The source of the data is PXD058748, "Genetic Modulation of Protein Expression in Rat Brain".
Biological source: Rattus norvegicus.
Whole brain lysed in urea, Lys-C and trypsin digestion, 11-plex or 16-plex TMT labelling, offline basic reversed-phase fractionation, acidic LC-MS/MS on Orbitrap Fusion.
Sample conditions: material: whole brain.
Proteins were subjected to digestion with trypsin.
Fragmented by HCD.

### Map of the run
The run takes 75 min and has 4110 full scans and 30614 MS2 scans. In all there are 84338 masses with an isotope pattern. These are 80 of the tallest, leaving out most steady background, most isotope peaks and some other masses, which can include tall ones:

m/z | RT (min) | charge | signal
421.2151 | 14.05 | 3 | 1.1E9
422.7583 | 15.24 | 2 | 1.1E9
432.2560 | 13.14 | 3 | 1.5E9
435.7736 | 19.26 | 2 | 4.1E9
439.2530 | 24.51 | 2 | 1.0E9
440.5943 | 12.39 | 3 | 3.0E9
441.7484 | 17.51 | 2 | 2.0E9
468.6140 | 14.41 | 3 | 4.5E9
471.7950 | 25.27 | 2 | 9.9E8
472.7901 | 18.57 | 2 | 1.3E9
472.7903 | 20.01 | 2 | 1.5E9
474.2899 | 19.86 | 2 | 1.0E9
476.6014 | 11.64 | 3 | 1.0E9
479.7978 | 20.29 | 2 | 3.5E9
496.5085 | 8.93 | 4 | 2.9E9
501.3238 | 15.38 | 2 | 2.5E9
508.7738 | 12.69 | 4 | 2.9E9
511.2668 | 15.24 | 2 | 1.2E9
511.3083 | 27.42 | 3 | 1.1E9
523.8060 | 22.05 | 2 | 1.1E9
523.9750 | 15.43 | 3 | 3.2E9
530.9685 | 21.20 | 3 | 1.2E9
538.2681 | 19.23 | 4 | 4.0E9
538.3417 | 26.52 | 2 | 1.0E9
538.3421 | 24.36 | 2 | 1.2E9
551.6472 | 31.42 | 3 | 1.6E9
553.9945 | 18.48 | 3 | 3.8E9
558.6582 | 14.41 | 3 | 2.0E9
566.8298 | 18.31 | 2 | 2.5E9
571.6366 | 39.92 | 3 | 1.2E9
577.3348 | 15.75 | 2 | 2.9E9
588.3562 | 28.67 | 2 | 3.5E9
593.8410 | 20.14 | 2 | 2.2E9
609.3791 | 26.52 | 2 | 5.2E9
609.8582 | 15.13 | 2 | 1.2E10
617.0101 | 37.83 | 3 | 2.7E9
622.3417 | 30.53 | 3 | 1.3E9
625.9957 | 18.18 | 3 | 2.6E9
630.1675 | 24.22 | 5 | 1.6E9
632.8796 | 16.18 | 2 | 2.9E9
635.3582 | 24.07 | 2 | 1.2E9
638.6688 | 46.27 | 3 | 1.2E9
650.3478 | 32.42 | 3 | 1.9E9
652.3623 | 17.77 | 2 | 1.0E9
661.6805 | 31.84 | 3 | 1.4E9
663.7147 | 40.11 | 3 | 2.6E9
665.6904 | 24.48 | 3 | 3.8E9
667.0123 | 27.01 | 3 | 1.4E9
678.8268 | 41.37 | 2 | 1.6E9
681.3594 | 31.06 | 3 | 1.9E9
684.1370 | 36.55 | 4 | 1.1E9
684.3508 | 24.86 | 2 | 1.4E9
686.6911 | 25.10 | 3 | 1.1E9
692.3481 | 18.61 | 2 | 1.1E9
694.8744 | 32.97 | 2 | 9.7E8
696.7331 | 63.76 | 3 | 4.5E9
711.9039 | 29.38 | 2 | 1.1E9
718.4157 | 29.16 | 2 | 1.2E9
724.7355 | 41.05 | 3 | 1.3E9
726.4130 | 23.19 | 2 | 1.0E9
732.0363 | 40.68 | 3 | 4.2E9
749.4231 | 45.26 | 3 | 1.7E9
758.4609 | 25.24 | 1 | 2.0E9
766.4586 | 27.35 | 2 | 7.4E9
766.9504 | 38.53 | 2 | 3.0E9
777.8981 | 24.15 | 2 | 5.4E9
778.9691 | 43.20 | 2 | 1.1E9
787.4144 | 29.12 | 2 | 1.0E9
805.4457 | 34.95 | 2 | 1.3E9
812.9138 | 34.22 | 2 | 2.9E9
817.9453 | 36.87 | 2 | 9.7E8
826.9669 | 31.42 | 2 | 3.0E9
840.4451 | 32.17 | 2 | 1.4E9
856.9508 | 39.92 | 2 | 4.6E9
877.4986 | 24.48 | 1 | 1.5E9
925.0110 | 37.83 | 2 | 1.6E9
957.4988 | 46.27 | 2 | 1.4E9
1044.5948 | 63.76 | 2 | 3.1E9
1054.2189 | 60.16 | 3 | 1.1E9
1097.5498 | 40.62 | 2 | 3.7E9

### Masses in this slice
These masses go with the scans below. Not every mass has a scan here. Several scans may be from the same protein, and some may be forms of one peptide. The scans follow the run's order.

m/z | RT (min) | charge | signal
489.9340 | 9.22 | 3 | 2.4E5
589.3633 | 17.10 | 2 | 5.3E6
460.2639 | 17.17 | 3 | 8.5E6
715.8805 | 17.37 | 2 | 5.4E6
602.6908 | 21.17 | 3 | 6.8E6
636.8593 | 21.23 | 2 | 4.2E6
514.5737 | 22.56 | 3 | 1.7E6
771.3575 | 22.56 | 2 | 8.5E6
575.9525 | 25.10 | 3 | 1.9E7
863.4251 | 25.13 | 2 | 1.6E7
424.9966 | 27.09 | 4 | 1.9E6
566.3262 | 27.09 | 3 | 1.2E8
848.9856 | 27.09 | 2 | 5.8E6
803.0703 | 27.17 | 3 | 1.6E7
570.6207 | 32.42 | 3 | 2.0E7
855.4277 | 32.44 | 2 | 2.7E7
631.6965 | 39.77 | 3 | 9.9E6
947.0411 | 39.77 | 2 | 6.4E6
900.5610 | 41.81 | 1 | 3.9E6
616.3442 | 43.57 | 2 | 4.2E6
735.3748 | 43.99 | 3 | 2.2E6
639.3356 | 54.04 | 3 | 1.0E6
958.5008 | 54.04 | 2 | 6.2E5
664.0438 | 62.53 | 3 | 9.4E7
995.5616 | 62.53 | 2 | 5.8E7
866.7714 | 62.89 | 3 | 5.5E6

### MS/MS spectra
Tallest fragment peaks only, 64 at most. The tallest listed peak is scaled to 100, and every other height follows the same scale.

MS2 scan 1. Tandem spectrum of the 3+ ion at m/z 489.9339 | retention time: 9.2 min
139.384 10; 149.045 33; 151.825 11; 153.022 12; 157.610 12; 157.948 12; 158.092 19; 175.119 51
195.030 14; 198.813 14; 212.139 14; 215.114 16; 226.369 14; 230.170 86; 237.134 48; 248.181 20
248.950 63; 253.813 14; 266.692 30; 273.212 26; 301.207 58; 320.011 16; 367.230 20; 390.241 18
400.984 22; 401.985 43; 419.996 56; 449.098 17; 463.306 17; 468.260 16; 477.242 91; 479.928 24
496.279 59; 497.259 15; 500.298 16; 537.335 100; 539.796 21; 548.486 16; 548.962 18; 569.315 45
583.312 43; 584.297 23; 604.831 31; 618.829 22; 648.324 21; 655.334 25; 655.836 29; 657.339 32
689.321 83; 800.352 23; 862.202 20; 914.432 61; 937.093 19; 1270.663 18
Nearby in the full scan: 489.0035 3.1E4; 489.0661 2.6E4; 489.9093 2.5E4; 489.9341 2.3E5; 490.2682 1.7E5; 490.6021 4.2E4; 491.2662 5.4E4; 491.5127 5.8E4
Candidates:
* [+229.1629]-APRPQPDSSAGR, very high
Annotation: 158.092 y1-NH3+ | 175.119 y1+ | 215.114 y2-NH3+ | 230.170 intact tag | 273.212 a1+ | 301.207 b1+ | 390.241 b5++ | 477.242 y5+ | 496.279 b7++ | 537.335 b3-NH3+ | 539.796 b8++ | 583.312 b9++ | 584.297 y11++ | 618.829 b10++ | 689.321 y7+ | 800.352 y8-NH3+ | 914.432 y9+

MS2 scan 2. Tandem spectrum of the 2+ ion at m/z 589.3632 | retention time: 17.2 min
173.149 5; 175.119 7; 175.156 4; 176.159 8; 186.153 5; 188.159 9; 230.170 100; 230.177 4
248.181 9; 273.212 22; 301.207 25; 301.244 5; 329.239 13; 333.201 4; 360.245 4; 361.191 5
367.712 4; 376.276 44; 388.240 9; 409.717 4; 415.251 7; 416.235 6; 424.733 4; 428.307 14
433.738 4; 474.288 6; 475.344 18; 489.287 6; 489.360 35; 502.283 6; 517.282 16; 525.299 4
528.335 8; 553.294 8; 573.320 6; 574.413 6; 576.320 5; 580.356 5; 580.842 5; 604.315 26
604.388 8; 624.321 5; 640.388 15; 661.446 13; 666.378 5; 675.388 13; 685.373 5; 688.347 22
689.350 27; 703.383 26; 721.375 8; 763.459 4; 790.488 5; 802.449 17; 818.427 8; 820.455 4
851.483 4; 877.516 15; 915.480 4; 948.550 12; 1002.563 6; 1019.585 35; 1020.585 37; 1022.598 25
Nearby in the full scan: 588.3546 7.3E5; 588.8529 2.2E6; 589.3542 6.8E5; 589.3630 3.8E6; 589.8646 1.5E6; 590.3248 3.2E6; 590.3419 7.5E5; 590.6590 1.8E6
Candidates:
* [+229.1629]-ASESVVK[+229.1629], very high
Annotation: 230.170 intact tag | 273.212 a1+ | 301.207 b1+ | 360.245 a2+ | 376.276 y1+ | 388.240 b2+ | 475.344 y2+ | 489.287 a3+ | 517.282 b3+ | 574.413 y3+ | 576.320 a4+ | 580.356 precursor-H2O++ | 604.315 b4+ | 661.446 y4+ | 675.388 a5+ | 685.373 b5-H2O+ | 703.383 b5+ | 790.488 y5+ | 802.449 b6+ | 877.516 y6+

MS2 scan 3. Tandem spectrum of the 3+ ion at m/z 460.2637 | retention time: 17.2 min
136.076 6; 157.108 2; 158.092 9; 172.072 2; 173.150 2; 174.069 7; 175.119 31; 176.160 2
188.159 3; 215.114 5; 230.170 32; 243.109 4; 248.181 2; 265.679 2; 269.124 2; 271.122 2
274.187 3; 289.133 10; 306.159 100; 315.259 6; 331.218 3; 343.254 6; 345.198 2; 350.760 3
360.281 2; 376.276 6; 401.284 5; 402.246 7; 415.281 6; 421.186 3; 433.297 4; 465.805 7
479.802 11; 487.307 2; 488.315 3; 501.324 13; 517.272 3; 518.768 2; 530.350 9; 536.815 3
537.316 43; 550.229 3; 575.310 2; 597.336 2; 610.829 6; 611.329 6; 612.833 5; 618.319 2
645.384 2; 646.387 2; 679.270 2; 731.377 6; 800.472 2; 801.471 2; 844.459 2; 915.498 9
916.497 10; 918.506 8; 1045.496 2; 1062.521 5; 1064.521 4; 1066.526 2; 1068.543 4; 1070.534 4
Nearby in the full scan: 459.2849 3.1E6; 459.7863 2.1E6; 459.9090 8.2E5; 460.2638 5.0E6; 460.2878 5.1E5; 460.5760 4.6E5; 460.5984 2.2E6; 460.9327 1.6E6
Candidates:
* [+229.1629]-IK[+229.1629]EEDMR, very high
Annotation: 157.108 y1-H2O+ | 158.092 y1-NH3+ | 175.119 y1+ | 230.170 intact tag | 289.133 y2-NH3+ | 306.159 y2+ | 315.259 a1+ | 343.254 b1+ | 350.760 b2++ | 415.281 b3++ | 421.186 y3+ | 479.802 b4++ | 487.307 int K[+229.1629]E | 518.768 y6++ | 537.316 b5++ | 550.229 y4+ | 679.270 y5+ | 731.377 int K[+229.1629]EED

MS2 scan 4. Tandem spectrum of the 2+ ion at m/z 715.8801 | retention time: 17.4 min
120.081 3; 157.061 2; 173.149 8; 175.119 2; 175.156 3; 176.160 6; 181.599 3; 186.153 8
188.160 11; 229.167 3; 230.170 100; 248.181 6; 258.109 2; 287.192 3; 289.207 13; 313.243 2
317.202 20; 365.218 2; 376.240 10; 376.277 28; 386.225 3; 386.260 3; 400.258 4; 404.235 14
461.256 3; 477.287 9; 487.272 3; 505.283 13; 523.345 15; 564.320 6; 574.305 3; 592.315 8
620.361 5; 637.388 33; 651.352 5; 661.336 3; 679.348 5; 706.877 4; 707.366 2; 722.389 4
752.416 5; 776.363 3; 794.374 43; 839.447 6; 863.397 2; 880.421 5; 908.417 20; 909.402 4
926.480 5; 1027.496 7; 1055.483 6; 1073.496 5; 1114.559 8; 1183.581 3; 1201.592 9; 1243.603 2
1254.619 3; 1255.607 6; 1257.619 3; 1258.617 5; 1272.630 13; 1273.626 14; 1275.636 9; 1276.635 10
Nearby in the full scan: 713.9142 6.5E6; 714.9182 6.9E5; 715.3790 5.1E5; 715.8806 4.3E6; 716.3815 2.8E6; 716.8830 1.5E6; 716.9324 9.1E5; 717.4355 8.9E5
Candidates:
* [+229.1629]-SSTSSDNFK[+229.1629], very high
Annotation: 120.081 Imm-F | 230.170 intact tag | 289.207 a1+ | 317.202 b1+ | 376.240 a2+ | 376.277 y1+ | 386.225 b2-H2O+ | 404.235 b2+ | 477.287 a3+ | 487.272 b3-H2O+ | 505.283 b3+ | 523.345 y2+ | 564.320 a4+ | 574.305 b4-H2O+ | 592.315 b4+ | 620.361 y3-NH3+ | 637.388 y3+ | 651.352 a5+ | 661.336 b5-H2O+ | 679.348 b5+ | 706.877 precursor-H2O++ | 707.366 precursor-NH3++ | 752.416 y4+ | 776.363 b6-H2O+ | 794.374 b6+ | 839.447 y5+ | 880.421 a7+ | 908.417 b7+ | 926.480 y6+ | 1027.496 a8+ | 1055.483 b8+ | 1114.559 y8+

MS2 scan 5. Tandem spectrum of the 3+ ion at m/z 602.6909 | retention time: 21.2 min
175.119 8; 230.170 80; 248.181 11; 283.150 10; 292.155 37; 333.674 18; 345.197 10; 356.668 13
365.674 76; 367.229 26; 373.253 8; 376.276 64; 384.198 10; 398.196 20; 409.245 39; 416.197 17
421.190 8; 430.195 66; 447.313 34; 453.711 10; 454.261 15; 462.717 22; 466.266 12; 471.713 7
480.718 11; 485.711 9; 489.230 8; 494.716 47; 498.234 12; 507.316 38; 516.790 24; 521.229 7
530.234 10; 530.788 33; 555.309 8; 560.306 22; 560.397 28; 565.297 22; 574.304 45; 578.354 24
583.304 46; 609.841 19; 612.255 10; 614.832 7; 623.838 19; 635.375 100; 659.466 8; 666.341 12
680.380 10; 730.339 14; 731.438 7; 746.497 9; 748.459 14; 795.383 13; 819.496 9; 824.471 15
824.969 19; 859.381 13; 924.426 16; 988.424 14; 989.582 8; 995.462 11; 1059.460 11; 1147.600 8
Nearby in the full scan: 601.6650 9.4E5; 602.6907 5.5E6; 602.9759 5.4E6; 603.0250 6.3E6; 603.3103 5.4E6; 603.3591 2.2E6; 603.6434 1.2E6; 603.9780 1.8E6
Candidates:
* [+229.1629]-DK[+229.1629]DNESVIAK[+229.1629], very high
Annotation: 230.170 intact tag | 345.197 b1+ | 376.276 y1+ | 409.245 b3++ | 430.195 int NESV | 447.313 y2+ | 466.266 b4++ | 530.788 b5++ | 560.397 y3+ | 565.297 b6-H2O++ | 574.304 b6++ | 614.832 b7-H2O++ | 623.838 b7++ | 659.466 y4+ | 680.380 b8++ | 731.438 y9++ | 746.497 y5+ | 989.582 y7+ | 1147.600 b6+
Likely also present: [+229.1629]-HSEM[+15.9949]EEAIGAMK[+229.1629], 3+, precursor 602.98. Ions: 454.261 b2+ | 507.316 y2+ | 578.354 y3+ | 583.304 b3+ | 635.375 y4+ | 730.339 b4+ | 748.459 y5+ | 819.496 y6+ | 859.381 b5+ | 988.424 b6+ | 1059.460 b7+

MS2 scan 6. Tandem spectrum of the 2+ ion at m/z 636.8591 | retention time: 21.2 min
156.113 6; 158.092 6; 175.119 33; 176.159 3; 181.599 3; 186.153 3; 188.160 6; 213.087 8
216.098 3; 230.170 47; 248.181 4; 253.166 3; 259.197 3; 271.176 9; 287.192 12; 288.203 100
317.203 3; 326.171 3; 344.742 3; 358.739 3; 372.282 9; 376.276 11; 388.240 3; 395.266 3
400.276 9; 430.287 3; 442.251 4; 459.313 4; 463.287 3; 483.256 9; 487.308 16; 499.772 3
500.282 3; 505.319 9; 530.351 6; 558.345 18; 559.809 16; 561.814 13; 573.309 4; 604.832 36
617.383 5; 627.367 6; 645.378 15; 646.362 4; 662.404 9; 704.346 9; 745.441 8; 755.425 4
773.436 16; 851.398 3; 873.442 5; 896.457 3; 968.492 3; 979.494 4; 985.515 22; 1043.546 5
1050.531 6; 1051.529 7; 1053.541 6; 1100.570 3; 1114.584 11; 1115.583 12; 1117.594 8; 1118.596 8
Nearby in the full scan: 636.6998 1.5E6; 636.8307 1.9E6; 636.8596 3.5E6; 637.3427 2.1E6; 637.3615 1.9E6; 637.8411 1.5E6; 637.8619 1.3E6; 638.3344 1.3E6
Candidates:
* [+229.1629]-GLSASQPDIR, very high
Annotation: 158.092 y1-NH3+ | 175.119 y1+ | 213.087 int PD | 216.098 int SQ | 230.170 intact tag | 259.197 a1+ | 271.176 y2-NH3+ | 287.192 b1+ | 288.203 y2+ | 326.171 int PDI | 372.282 a2+ | 400.276 b2+ | 459.313 a3+ | 483.256 y4-NH3+ | 487.308 b3+ | 500.282 y4+ | 530.351 a4+ | 558.345 b4+ | 617.383 a5+ | 627.367 b5-H2O+ | 645.378 b5+ | 745.441 a6+ | 755.425 b6-H2O+ | 773.436 b6+ | 873.442 y8+ | 968.492 b8-NH3+ | 985.515 b8+

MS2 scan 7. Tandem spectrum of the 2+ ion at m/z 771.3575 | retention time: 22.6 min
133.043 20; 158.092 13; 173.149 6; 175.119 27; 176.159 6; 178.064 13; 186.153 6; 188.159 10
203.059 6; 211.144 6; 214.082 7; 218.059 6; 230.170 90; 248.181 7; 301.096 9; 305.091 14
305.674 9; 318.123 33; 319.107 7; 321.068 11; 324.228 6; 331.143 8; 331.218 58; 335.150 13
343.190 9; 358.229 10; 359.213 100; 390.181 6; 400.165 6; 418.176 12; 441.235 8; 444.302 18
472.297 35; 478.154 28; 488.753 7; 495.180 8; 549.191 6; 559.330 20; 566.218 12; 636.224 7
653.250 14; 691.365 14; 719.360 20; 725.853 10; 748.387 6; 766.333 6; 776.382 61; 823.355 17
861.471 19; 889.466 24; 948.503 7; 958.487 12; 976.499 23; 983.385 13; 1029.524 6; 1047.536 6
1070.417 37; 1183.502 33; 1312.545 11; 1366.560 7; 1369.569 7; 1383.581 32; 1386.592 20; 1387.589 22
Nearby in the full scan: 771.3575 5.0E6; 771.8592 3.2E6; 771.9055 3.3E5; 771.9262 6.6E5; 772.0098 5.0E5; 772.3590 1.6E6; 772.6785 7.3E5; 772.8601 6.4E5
Candidates:
* [+229.1629]-EISC[+57.0215]GLSAC[+57.0215]C[+57.0215]R, very high
Annotation: 133.043 Imm-C(cam) | 158.092 y1-NH3+ | 175.119 y1+ | 218.059 int C[+57.0215]G | 230.170 intact tag | 301.096 int SAC[+57.0215]-H2O | 305.091 int SC[+57.0215]G | 318.123 y2-NH3+ | 319.107 int SAC[+57.0215] | 321.068 int C[+57.0215]C[+57.0215] | 331.143 int C[+57.0215]GL | 331.218 a1+ | 335.150 y2+ | 359.213 b1+ | 418.176 int ISC[+57.0215]G | 444.302 a2+ | 472.297 b2+ | 478.154 y3-NH3+ | 495.180 y3+ | 549.191 y4-NH3+ | 559.330 b3+ | 566.218 y4+ | 636.224 y5-NH3+ | 653.250 y5+ | 691.365 a4+ | 719.360 b4+ | 748.387 a5+ | 766.333 y6+ | 776.382 b5+ | 823.355 y7+ | 861.471 a6+ | 889.466 b6+ | 948.503 a7+ | 958.487 b7-H2O+ | 976.499 b7+ | 983.385 y8+ | 1029.524 b8-H2O+ | 1047.536 b8+ | 1070.417 y9+ | 1183.502 y10+

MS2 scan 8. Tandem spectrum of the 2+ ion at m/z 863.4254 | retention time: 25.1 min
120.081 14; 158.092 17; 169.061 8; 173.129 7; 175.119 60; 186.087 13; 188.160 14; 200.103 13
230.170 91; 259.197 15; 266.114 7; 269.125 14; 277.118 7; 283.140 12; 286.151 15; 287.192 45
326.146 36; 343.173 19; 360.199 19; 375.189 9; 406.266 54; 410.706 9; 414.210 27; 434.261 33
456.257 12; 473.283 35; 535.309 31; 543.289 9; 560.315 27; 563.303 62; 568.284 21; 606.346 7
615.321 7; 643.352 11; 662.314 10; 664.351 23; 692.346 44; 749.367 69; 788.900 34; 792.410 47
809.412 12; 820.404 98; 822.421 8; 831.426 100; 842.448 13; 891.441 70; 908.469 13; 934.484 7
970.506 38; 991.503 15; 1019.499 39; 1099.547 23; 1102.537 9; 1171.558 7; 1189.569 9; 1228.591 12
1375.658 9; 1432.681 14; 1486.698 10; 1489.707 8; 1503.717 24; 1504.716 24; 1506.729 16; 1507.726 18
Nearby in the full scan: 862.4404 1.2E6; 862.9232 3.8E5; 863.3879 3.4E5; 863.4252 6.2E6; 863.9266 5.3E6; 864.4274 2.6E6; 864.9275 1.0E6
Candidates:
* [+229.1629]-GFEEGAAQM[+15.9949]SLGQR, very high
Annotation: 120.081 Imm-F | 158.092 y1-NH3+ | 175.119 y1+ | 186.087 int GQ | 200.103 int AQ | 230.170 intact tag | 259.197 a1+ | 277.118 int FE | 286.151 y2-NH3+ | 287.192 b1+ | 343.173 y3-NH3+ | 360.199 y3+ | 406.266 a2+ | 434.261 b2+ | 456.257 y4-NH3+ | 473.283 y4+ | 535.309 a3+ | 543.289 y5-NH3+ | 560.315 y5+ | 563.303 b3+ | 643.352 y6-CH4SO+ | 664.351 a4+ | 692.346 b4+ | 749.367 b5+ | 792.410 a6+ | 820.404 b6+ | 831.426 precursor-CH4SO++ | 842.448 y8-CH4SO+ | 891.441 b7+ | 970.506 y10-CH4SO+ | 991.503 a8+ | 1019.499 b8+ | 1099.547 y11-CH4SO+ | 1102.537 b9-CH4SO+ | 1189.569 b10-CH4SO+ | 1228.591 y12-CH4SO+ | 1375.658 y13-CH4SO+

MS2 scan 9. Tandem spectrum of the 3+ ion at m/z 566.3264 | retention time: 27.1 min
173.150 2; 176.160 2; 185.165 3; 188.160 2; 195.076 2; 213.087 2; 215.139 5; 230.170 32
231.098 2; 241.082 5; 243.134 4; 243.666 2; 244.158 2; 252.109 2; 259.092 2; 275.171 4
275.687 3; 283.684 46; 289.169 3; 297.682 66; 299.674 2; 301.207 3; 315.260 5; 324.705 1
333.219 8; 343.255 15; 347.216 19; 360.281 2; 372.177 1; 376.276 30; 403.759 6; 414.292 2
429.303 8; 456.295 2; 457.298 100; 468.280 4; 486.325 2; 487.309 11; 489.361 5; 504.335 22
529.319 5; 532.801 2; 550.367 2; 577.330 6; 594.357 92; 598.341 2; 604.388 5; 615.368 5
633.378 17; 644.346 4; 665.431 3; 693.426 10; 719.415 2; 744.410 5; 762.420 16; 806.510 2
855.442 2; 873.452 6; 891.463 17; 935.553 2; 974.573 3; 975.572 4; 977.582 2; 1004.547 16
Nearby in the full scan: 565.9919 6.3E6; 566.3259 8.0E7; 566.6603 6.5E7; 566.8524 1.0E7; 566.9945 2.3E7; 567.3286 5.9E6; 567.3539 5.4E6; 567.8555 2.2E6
Candidates:
* [+229.1629]-LNHVLEEEQK[+229.1629], very high
Annotation: 215.139 int LE-CO | 230.170 intact tag | 231.098 int EE-CO | 241.082 int EE-H2O | 243.134 int LE | 244.158 y2-NH3++ | 252.109 int NH | 259.092 int EE | 289.169 b3-NH3++ | 297.682 b3++ | 315.260 a1+ | 343.255 b1+ | 347.216 b4++ | 372.177 int LEE | 376.276 y1+ | 403.759 b5++ | 429.303 a2+ | 457.298 b2+ | 468.280 b6++ | 486.325 y2-H2O+ | 487.309 y2-NH3+ | 504.335 y2+ | 532.801 b7++ | 577.330 b3-NH3+ | 594.357 b3+ | 615.368 y3-H2O+ | 633.378 y3+ | 665.431 a4+ | 693.426 b4+ | 744.410 y4-H2O+ | 762.420 y4+ | 806.510 b5+ | 873.452 y5-H2O+ | 891.463 y5+ | 935.553 b6+ | 1004.547 y6+

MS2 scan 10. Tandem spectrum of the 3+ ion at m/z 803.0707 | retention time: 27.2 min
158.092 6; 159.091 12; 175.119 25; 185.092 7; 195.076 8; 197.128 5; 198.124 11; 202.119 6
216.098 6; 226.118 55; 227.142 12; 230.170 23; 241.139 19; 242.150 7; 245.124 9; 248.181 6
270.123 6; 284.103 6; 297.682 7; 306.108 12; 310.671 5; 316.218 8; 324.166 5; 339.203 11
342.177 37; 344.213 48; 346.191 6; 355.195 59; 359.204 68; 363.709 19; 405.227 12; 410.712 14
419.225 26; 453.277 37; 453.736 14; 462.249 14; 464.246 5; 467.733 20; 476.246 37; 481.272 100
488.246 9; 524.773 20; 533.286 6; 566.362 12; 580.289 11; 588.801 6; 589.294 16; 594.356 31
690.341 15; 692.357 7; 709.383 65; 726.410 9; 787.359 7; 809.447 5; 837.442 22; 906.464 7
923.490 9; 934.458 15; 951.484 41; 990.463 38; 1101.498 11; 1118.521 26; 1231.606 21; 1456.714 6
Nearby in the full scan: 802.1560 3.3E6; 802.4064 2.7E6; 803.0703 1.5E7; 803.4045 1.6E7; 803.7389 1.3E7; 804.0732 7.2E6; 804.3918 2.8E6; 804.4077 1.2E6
Candidates:
* [+229.1629]-NHLDQNPQLQWNTTEPSR, very high
Annotation: 158.092 y1-NH3+ | 159.091 Imm-W | 175.119 y1+ | 185.092 int PS | 198.124 int PQ-CO | 216.098 int NT | 226.118 int PQ | 230.170 intact tag | 241.139 b2++ | 242.150 int QL | 245.124 y2-NH3+ | 297.682 b3++ | 316.218 a1+ | 339.203 int PQL | 342.177 y3-NH3+ | 344.213 b1+ | 346.191 b4-H2O++ | 355.195 b4++ | 359.204 y3+ | 410.712 b5-NH3++ | 419.225 b5++ | 453.277 a2+ | 464.246 b2-NH3+ | 467.733 b6-NH3++ | 476.246 b6++ | 481.272 b2+ | 488.246 y4+ | 524.773 b7++ | 566.362 a3+ | 580.289 b8-NH3++ | 588.801 b8++ | 589.294 y5+ | 594.356 b3+ | 690.341 y6+ | 692.357 b4-NH3+ | 709.383 b4+ | 787.359 y7-NH3+ | 809.447 a5+ | 837.442 b5+ | 923.490 a6+ | 934.458 b6-NH3+ | 951.484 b6+ | 990.463 y8+ | 1101.498 y9-NH3+ | 1118.521 y9+ | 1231.606 y10+ | 1456.714 y12+

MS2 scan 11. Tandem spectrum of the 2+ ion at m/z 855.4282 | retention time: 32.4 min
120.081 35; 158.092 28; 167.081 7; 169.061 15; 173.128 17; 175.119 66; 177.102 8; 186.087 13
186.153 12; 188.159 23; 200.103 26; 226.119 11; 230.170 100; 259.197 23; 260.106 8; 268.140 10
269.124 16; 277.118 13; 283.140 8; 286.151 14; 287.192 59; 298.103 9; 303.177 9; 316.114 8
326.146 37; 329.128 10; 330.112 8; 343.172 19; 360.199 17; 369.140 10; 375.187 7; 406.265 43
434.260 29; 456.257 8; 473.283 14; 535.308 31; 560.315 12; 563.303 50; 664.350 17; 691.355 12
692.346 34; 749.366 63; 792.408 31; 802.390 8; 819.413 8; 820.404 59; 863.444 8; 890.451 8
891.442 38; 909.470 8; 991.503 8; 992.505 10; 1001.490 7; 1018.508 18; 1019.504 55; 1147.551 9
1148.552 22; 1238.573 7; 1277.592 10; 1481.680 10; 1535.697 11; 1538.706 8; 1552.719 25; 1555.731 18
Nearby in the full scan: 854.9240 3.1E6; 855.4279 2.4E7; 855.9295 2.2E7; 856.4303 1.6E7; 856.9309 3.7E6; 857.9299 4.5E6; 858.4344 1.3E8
Against scan 8, this peptide measures about 15.99 Da lighter. Shared peaks include scan 8's b5+, b6+, b7+, b8+, y1+, y3+, y4+ and y5+.
Candidates:
* [+229.1629]-GFEEGAAQMSLGQR, very high
Annotation: 120.081 Imm-F | 158.092 y1-NH3+ | 175.119 y1+ | 186.087 int GQ | 200.103 int AQ | 230.170 intact tag | 259.197 a1+ | 260.106 int QM | 277.118 int FE | 286.151 y2-NH3+ | 287.192 b1+ | 298.103 int EEG-H2O | 303.177 y2+ | 316.114 int EEG | 343.172 y3-NH3+ | 360.199 y3+ | 406.265 a2+ | 434.260 b2+ | 456.257 y4-NH3+ | 473.283 y4+ | 535.308 a3+ | 560.315 y5+ | 563.303 b3+ | 664.350 a4+ | 691.355 y6+ | 692.346 b4+ | 749.366 b5+ | 792.408 a6+ | 802.390 b6-H2O+ | 819.413 y7+ | 820.404 b6+ | 863.444 a7+ | 890.451 y8+ | 891.442 b7+ | 991.503 a8+ | 1001.490 b8-H2O+ | 1018.508 y10+ | 1019.504 b8+ | 1147.551 y11+

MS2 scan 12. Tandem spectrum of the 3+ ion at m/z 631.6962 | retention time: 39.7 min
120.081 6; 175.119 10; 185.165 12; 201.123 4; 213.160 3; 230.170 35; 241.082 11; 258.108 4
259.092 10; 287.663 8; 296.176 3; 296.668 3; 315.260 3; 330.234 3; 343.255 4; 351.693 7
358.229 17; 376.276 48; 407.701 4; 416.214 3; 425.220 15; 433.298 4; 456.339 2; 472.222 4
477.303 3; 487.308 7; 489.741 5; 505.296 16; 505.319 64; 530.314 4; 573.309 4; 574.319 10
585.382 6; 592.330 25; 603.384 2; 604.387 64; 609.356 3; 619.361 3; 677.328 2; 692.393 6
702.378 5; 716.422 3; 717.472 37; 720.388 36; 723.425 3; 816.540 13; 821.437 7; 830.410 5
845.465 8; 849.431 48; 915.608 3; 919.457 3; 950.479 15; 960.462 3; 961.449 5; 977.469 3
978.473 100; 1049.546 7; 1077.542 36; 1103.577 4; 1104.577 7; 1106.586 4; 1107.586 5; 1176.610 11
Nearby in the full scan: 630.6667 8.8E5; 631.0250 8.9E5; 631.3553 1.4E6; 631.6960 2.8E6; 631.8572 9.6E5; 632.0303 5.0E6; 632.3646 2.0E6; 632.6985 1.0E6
Candidates:
* [+229.1629]-QFSQEEVVIVEK[+229.1629], very high
Annotation: 120.081 Imm-F | 185.165 int VI-CO | 213.160 int VI | 230.170 intact tag | 241.082 int EE-H2O | 258.108 int QE | 259.092 int EE | 330.234 a1+ | 358.229 b1+ | 376.276 y1+ | 477.303 a2+ | 487.308 y2-H2O+ | 505.296 b2+ | 505.319 y2+ | 574.319 b3-H2O+ | 592.330 b3+ | 604.387 y3+ | 692.393 a4+ | 702.378 b4-H2O+ | 717.472 y4+ | 720.388 b4+ | 816.540 y5+ | 821.437 a5+ | 849.431 b5+ | 915.608 y6+ | 950.479 a6+ | 960.462 b6-H2O+ | 961.449 b6-NH3+ | 978.473 b6+ | 1049.546 a7+ | 1077.542 b7+ | 1176.610 b8+

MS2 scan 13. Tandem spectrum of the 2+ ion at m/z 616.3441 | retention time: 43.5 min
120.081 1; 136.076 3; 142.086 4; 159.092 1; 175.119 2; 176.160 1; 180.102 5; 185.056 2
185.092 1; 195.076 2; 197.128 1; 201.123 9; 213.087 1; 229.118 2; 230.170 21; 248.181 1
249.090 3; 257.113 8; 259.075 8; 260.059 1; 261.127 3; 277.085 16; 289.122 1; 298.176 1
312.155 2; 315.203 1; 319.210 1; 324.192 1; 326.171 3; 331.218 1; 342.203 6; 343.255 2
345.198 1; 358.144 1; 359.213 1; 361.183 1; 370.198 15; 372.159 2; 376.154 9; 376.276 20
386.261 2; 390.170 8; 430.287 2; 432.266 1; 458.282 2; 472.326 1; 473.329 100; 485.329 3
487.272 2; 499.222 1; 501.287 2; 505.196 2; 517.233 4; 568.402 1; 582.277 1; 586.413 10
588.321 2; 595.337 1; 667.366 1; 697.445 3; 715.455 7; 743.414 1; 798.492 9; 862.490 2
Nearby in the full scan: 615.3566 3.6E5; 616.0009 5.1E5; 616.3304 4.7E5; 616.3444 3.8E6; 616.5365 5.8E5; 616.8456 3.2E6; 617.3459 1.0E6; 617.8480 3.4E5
Candidates:
* [+42.0106]-VDIM[+15.9949]ELPK[+229.1629], very high
Annotation: 142.086 b1+ | 229.118 a2+ | 230.170 intact tag | 249.090 int M[+15.9949]E-CO | 257.113 b2+ | 259.075 int M[+15.9949]E-H2O | 261.127 int IM[+15.9949] | 277.085 int M[+15.9949]E | 342.203 a3+ | 370.198 b3+ | 372.159 int IM[+15.9949]E-H2O | 376.154 int DIM[+15.9949] | 376.276 y1+ | 390.170 int IM[+15.9949]E | 473.329 y2+ | 499.222 b4-H2O+ | 505.196 int DIM[+15.9949]E | 517.233 b4+ | 568.402 y3-H2O+ | 582.277 b5-CH4SO+ | 586.413 y3+ | 697.445 y4-H2O+ | 715.455 y4+ | 798.492 y5-CH4SO+ | 862.490 y5+

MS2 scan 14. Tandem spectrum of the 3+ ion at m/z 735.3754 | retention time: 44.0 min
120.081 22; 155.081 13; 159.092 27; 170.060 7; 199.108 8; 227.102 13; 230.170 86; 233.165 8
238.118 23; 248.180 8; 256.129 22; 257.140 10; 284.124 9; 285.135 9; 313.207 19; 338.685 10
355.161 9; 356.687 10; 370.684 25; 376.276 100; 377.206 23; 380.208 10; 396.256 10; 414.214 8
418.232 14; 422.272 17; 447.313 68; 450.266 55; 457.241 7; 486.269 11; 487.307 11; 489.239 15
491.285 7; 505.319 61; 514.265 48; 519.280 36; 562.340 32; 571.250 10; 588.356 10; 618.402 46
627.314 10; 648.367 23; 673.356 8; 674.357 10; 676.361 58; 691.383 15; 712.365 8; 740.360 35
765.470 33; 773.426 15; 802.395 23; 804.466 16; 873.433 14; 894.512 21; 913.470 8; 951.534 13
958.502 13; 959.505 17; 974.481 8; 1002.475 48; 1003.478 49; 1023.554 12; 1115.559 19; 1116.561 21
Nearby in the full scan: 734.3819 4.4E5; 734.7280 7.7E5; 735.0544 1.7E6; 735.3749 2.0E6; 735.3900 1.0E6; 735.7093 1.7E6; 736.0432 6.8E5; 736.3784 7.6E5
Candidates:
* [+229.1629]-M[+15.9949]HPEPGTWEEFLEK[+229.1629], very high
Annotation: 120.081 Imm-F | 159.092 Imm-W | 230.170 intact tag | 238.118 int PGT-H2O | 256.129 int PGT | 284.124 int EPG | 370.684 b4++ | 376.276 y1+ | 377.206 b1+ | 450.266 b2-CH4SO+ | 486.269 a2+ | 487.307 y2-H2O+ | 489.239 b7-H2O++ | 505.319 y2+ | 514.265 b2+ | 571.250 int PGTWE | 618.402 y3+ | 676.361 b4-CH4SO+ | 712.365 a4+ | 740.360 b4+ | 765.470 y4+ | 894.512 y5+ | 1023.554 y6+

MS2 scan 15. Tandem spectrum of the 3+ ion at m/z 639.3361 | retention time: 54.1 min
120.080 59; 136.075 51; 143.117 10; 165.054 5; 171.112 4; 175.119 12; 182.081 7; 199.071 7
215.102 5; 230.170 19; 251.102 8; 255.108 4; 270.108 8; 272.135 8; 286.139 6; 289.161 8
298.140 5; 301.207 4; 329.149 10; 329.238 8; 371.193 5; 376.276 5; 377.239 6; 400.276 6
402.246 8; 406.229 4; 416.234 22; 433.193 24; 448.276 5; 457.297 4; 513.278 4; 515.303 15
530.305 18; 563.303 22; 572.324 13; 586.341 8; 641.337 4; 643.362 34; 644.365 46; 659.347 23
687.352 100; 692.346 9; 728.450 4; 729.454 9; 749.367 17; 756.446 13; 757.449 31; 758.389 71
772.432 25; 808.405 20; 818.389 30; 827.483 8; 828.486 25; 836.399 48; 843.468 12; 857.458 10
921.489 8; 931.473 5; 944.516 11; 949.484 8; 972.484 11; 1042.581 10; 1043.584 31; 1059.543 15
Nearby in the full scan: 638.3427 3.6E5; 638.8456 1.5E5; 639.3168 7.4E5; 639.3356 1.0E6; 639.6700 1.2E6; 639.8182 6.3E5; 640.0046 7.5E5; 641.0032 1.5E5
Candidates:
* [+229.1629]-ADVGDAVDTALEQLNR, very high
Annotation: 143.117 int AV-CO | 171.112 int AV | 175.119 y1+ | 215.102 int DV | 230.170 intact tag | 272.135 y2-NH3+ | 286.139 int DAV | 289.161 y2+ | 301.207 b1+ | 371.193 int LEQ | 402.246 y3+ | 416.234 b2+ | 513.278 y4-NH3+ | 515.303 b3+ | 530.305 y4+ | 572.324 b4+ | 641.337 y5-H2O+ | 659.347 y5+ | 687.352 b5+ | 692.346 y13-H2O++ | 758.389 b6+ | 772.432 y6+ | 808.405 y15++ | 843.468 y7+ | 857.458 b7+ | 944.516 y8+ | 972.484 b8+ | 1059.543 y9+

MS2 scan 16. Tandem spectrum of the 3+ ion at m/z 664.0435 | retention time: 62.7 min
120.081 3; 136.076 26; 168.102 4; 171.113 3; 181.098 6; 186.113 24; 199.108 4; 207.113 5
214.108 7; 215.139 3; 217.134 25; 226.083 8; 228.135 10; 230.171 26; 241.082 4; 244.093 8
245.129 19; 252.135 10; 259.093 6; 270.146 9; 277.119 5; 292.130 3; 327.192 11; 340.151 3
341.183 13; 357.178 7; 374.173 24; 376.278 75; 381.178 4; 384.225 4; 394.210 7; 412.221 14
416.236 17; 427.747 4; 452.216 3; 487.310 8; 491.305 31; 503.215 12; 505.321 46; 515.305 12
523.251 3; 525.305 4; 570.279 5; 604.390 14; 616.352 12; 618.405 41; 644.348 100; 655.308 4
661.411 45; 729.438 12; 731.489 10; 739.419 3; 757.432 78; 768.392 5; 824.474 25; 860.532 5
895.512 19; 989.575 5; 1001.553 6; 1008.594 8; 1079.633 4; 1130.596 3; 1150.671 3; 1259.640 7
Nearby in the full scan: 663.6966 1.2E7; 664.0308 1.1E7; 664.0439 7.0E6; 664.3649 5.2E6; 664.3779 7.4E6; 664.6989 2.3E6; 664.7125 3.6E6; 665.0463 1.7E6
Candidates:
* [+229.1629]-ADVEIPFEEILEK[+229.1629], very high
Annotation: 120.081 Imm-F | 217.134 int PF-CO | 230.171 intact tag | 241.082 int EE-H2O | 245.129 int PF | 259.093 int EE | 277.119 int FE | 374.173 int PFE | 376.278 y1+ | 416.236 b2+ | 487.310 a3+ | 503.215 int PFEE | 505.321 y2+ | 515.305 b3+ | 616.352 a4+ | 618.405 y3+ | 644.348 b4+ | 729.438 a5+ | 731.489 y4+ | 739.419 b5-H2O+ | 757.432 b5+ | 860.532 y5+ | 989.575 y6+ | 1001.553 b7+ | 1130.596 b8+ | 1259.640 b9+

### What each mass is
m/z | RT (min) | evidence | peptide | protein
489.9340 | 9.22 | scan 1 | [+229.1629]-APRPQPDSSAGR | Wfs1
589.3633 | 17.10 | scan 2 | [+229.1629]-ASESVVK[+229.1629] | Tmf1
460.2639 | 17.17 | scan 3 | [+229.1629]-IK[+229.1629]EEDMR | Usp32
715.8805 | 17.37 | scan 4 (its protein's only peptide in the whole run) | [+229.1629]-SSTSSDNFK[+229.1629] | Nhsl1 (rests on one peptide)
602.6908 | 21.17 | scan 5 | [+229.1629]-DK[+229.1629]DNESVIAK[+229.1629] | Tmf1
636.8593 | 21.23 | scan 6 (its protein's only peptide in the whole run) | [+229.1629]-GLSASQPDIR | Zfyve16 (rests on one peptide)
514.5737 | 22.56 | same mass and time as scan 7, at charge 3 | [+229.1629]-EISC[+57.0215]GLSAC[+57.0215]C[+57.0215]R | Usp32
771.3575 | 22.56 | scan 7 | [+229.1629]-EISC[+57.0215]GLSAC[+57.0215]C[+57.0215]R | Usp32
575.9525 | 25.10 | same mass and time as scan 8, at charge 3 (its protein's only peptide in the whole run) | [+229.1629]-GFEEGAAQM[+15.9949]SLGQR | Fkbp1b (rests on one peptide)
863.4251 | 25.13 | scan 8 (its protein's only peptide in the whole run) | [+229.1629]-GFEEGAAQM[+15.9949]SLGQR | Fkbp1b (rests on one peptide)
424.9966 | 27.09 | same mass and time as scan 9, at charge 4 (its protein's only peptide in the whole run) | [+229.1629]-LNHVLEEEQK[+229.1629] | Coq9 (rests on one peptide)
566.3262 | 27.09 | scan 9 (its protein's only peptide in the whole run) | [+229.1629]-LNHVLEEEQK[+229.1629] | Coq9 (rests on one peptide)
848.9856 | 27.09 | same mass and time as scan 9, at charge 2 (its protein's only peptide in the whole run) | [+229.1629]-LNHVLEEEQK[+229.1629] | Coq9 (rests on one peptide)
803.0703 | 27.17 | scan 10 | [+229.1629]-NHLDQNPQLQWNTTEPSR | Gabbr2
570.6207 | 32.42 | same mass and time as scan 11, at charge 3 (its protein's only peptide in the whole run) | [+229.1629]-GFEEGAAQMSLGQR | Fkbp1b (rests on one peptide)
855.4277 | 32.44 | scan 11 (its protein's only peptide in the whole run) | [+229.1629]-GFEEGAAQMSLGQR | Fkbp1b (rests on one peptide)
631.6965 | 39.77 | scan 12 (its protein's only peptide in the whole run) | [+229.1629]-QFSQEEVVIVEK[+229.1629] | Tnfaip8l3 (rests on one peptide)
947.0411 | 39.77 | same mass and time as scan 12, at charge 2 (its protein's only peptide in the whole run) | [+229.1629]-QFSQEEVVIVEK[+229.1629] | Tnfaip8l3 (rests on one peptide)
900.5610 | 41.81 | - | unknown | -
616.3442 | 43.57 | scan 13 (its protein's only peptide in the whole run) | [+42.0106]-VDIM[+15.9949]ELPK[+229.1629] | Rpa3 (rests on one peptide)
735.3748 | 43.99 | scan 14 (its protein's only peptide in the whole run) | [+229.1629]-M[+15.9949]HPEPGTWEEFLEK[+229.1629] | Sult1d1 (rests on one peptide)
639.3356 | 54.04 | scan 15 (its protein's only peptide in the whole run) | [+229.1629]-ADVGDAVDTALEQLNR | Chpf2 (rests on one peptide)
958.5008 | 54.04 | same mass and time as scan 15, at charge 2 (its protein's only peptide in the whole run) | [+229.1629]-ADVGDAVDTALEQLNR | Chpf2 (rests on one peptide)
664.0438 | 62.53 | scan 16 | [+229.1629]-ADVEIPFEEILEK[+229.1629] | Wfs1
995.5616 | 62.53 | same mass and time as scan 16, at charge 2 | [+229.1629]-ADVEIPFEEILEK[+229.1629] | Wfs1
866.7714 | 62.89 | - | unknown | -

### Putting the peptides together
- Scans 1 and 16: 2 peptides of Wolframin ER transmembrane glycoprotein (Wfs1, E9PT53). These scans cover residues 96-107 and 136-148 of its 943 residues.
- Scans 2 and 5: 2 peptides of TATA element modulatory factor 1 (Tmf1, A0A0G2JZ48). These scans cover residues 191-197 and 580-589 of its 1095 residues.
- Scans 3 and 7: 2 peptides of ubiquitinyl hydrolase 1 (Usp32, A0ABK0LXJ2). These scans cover residues 323-333 and 732-738 of its 1675 residues.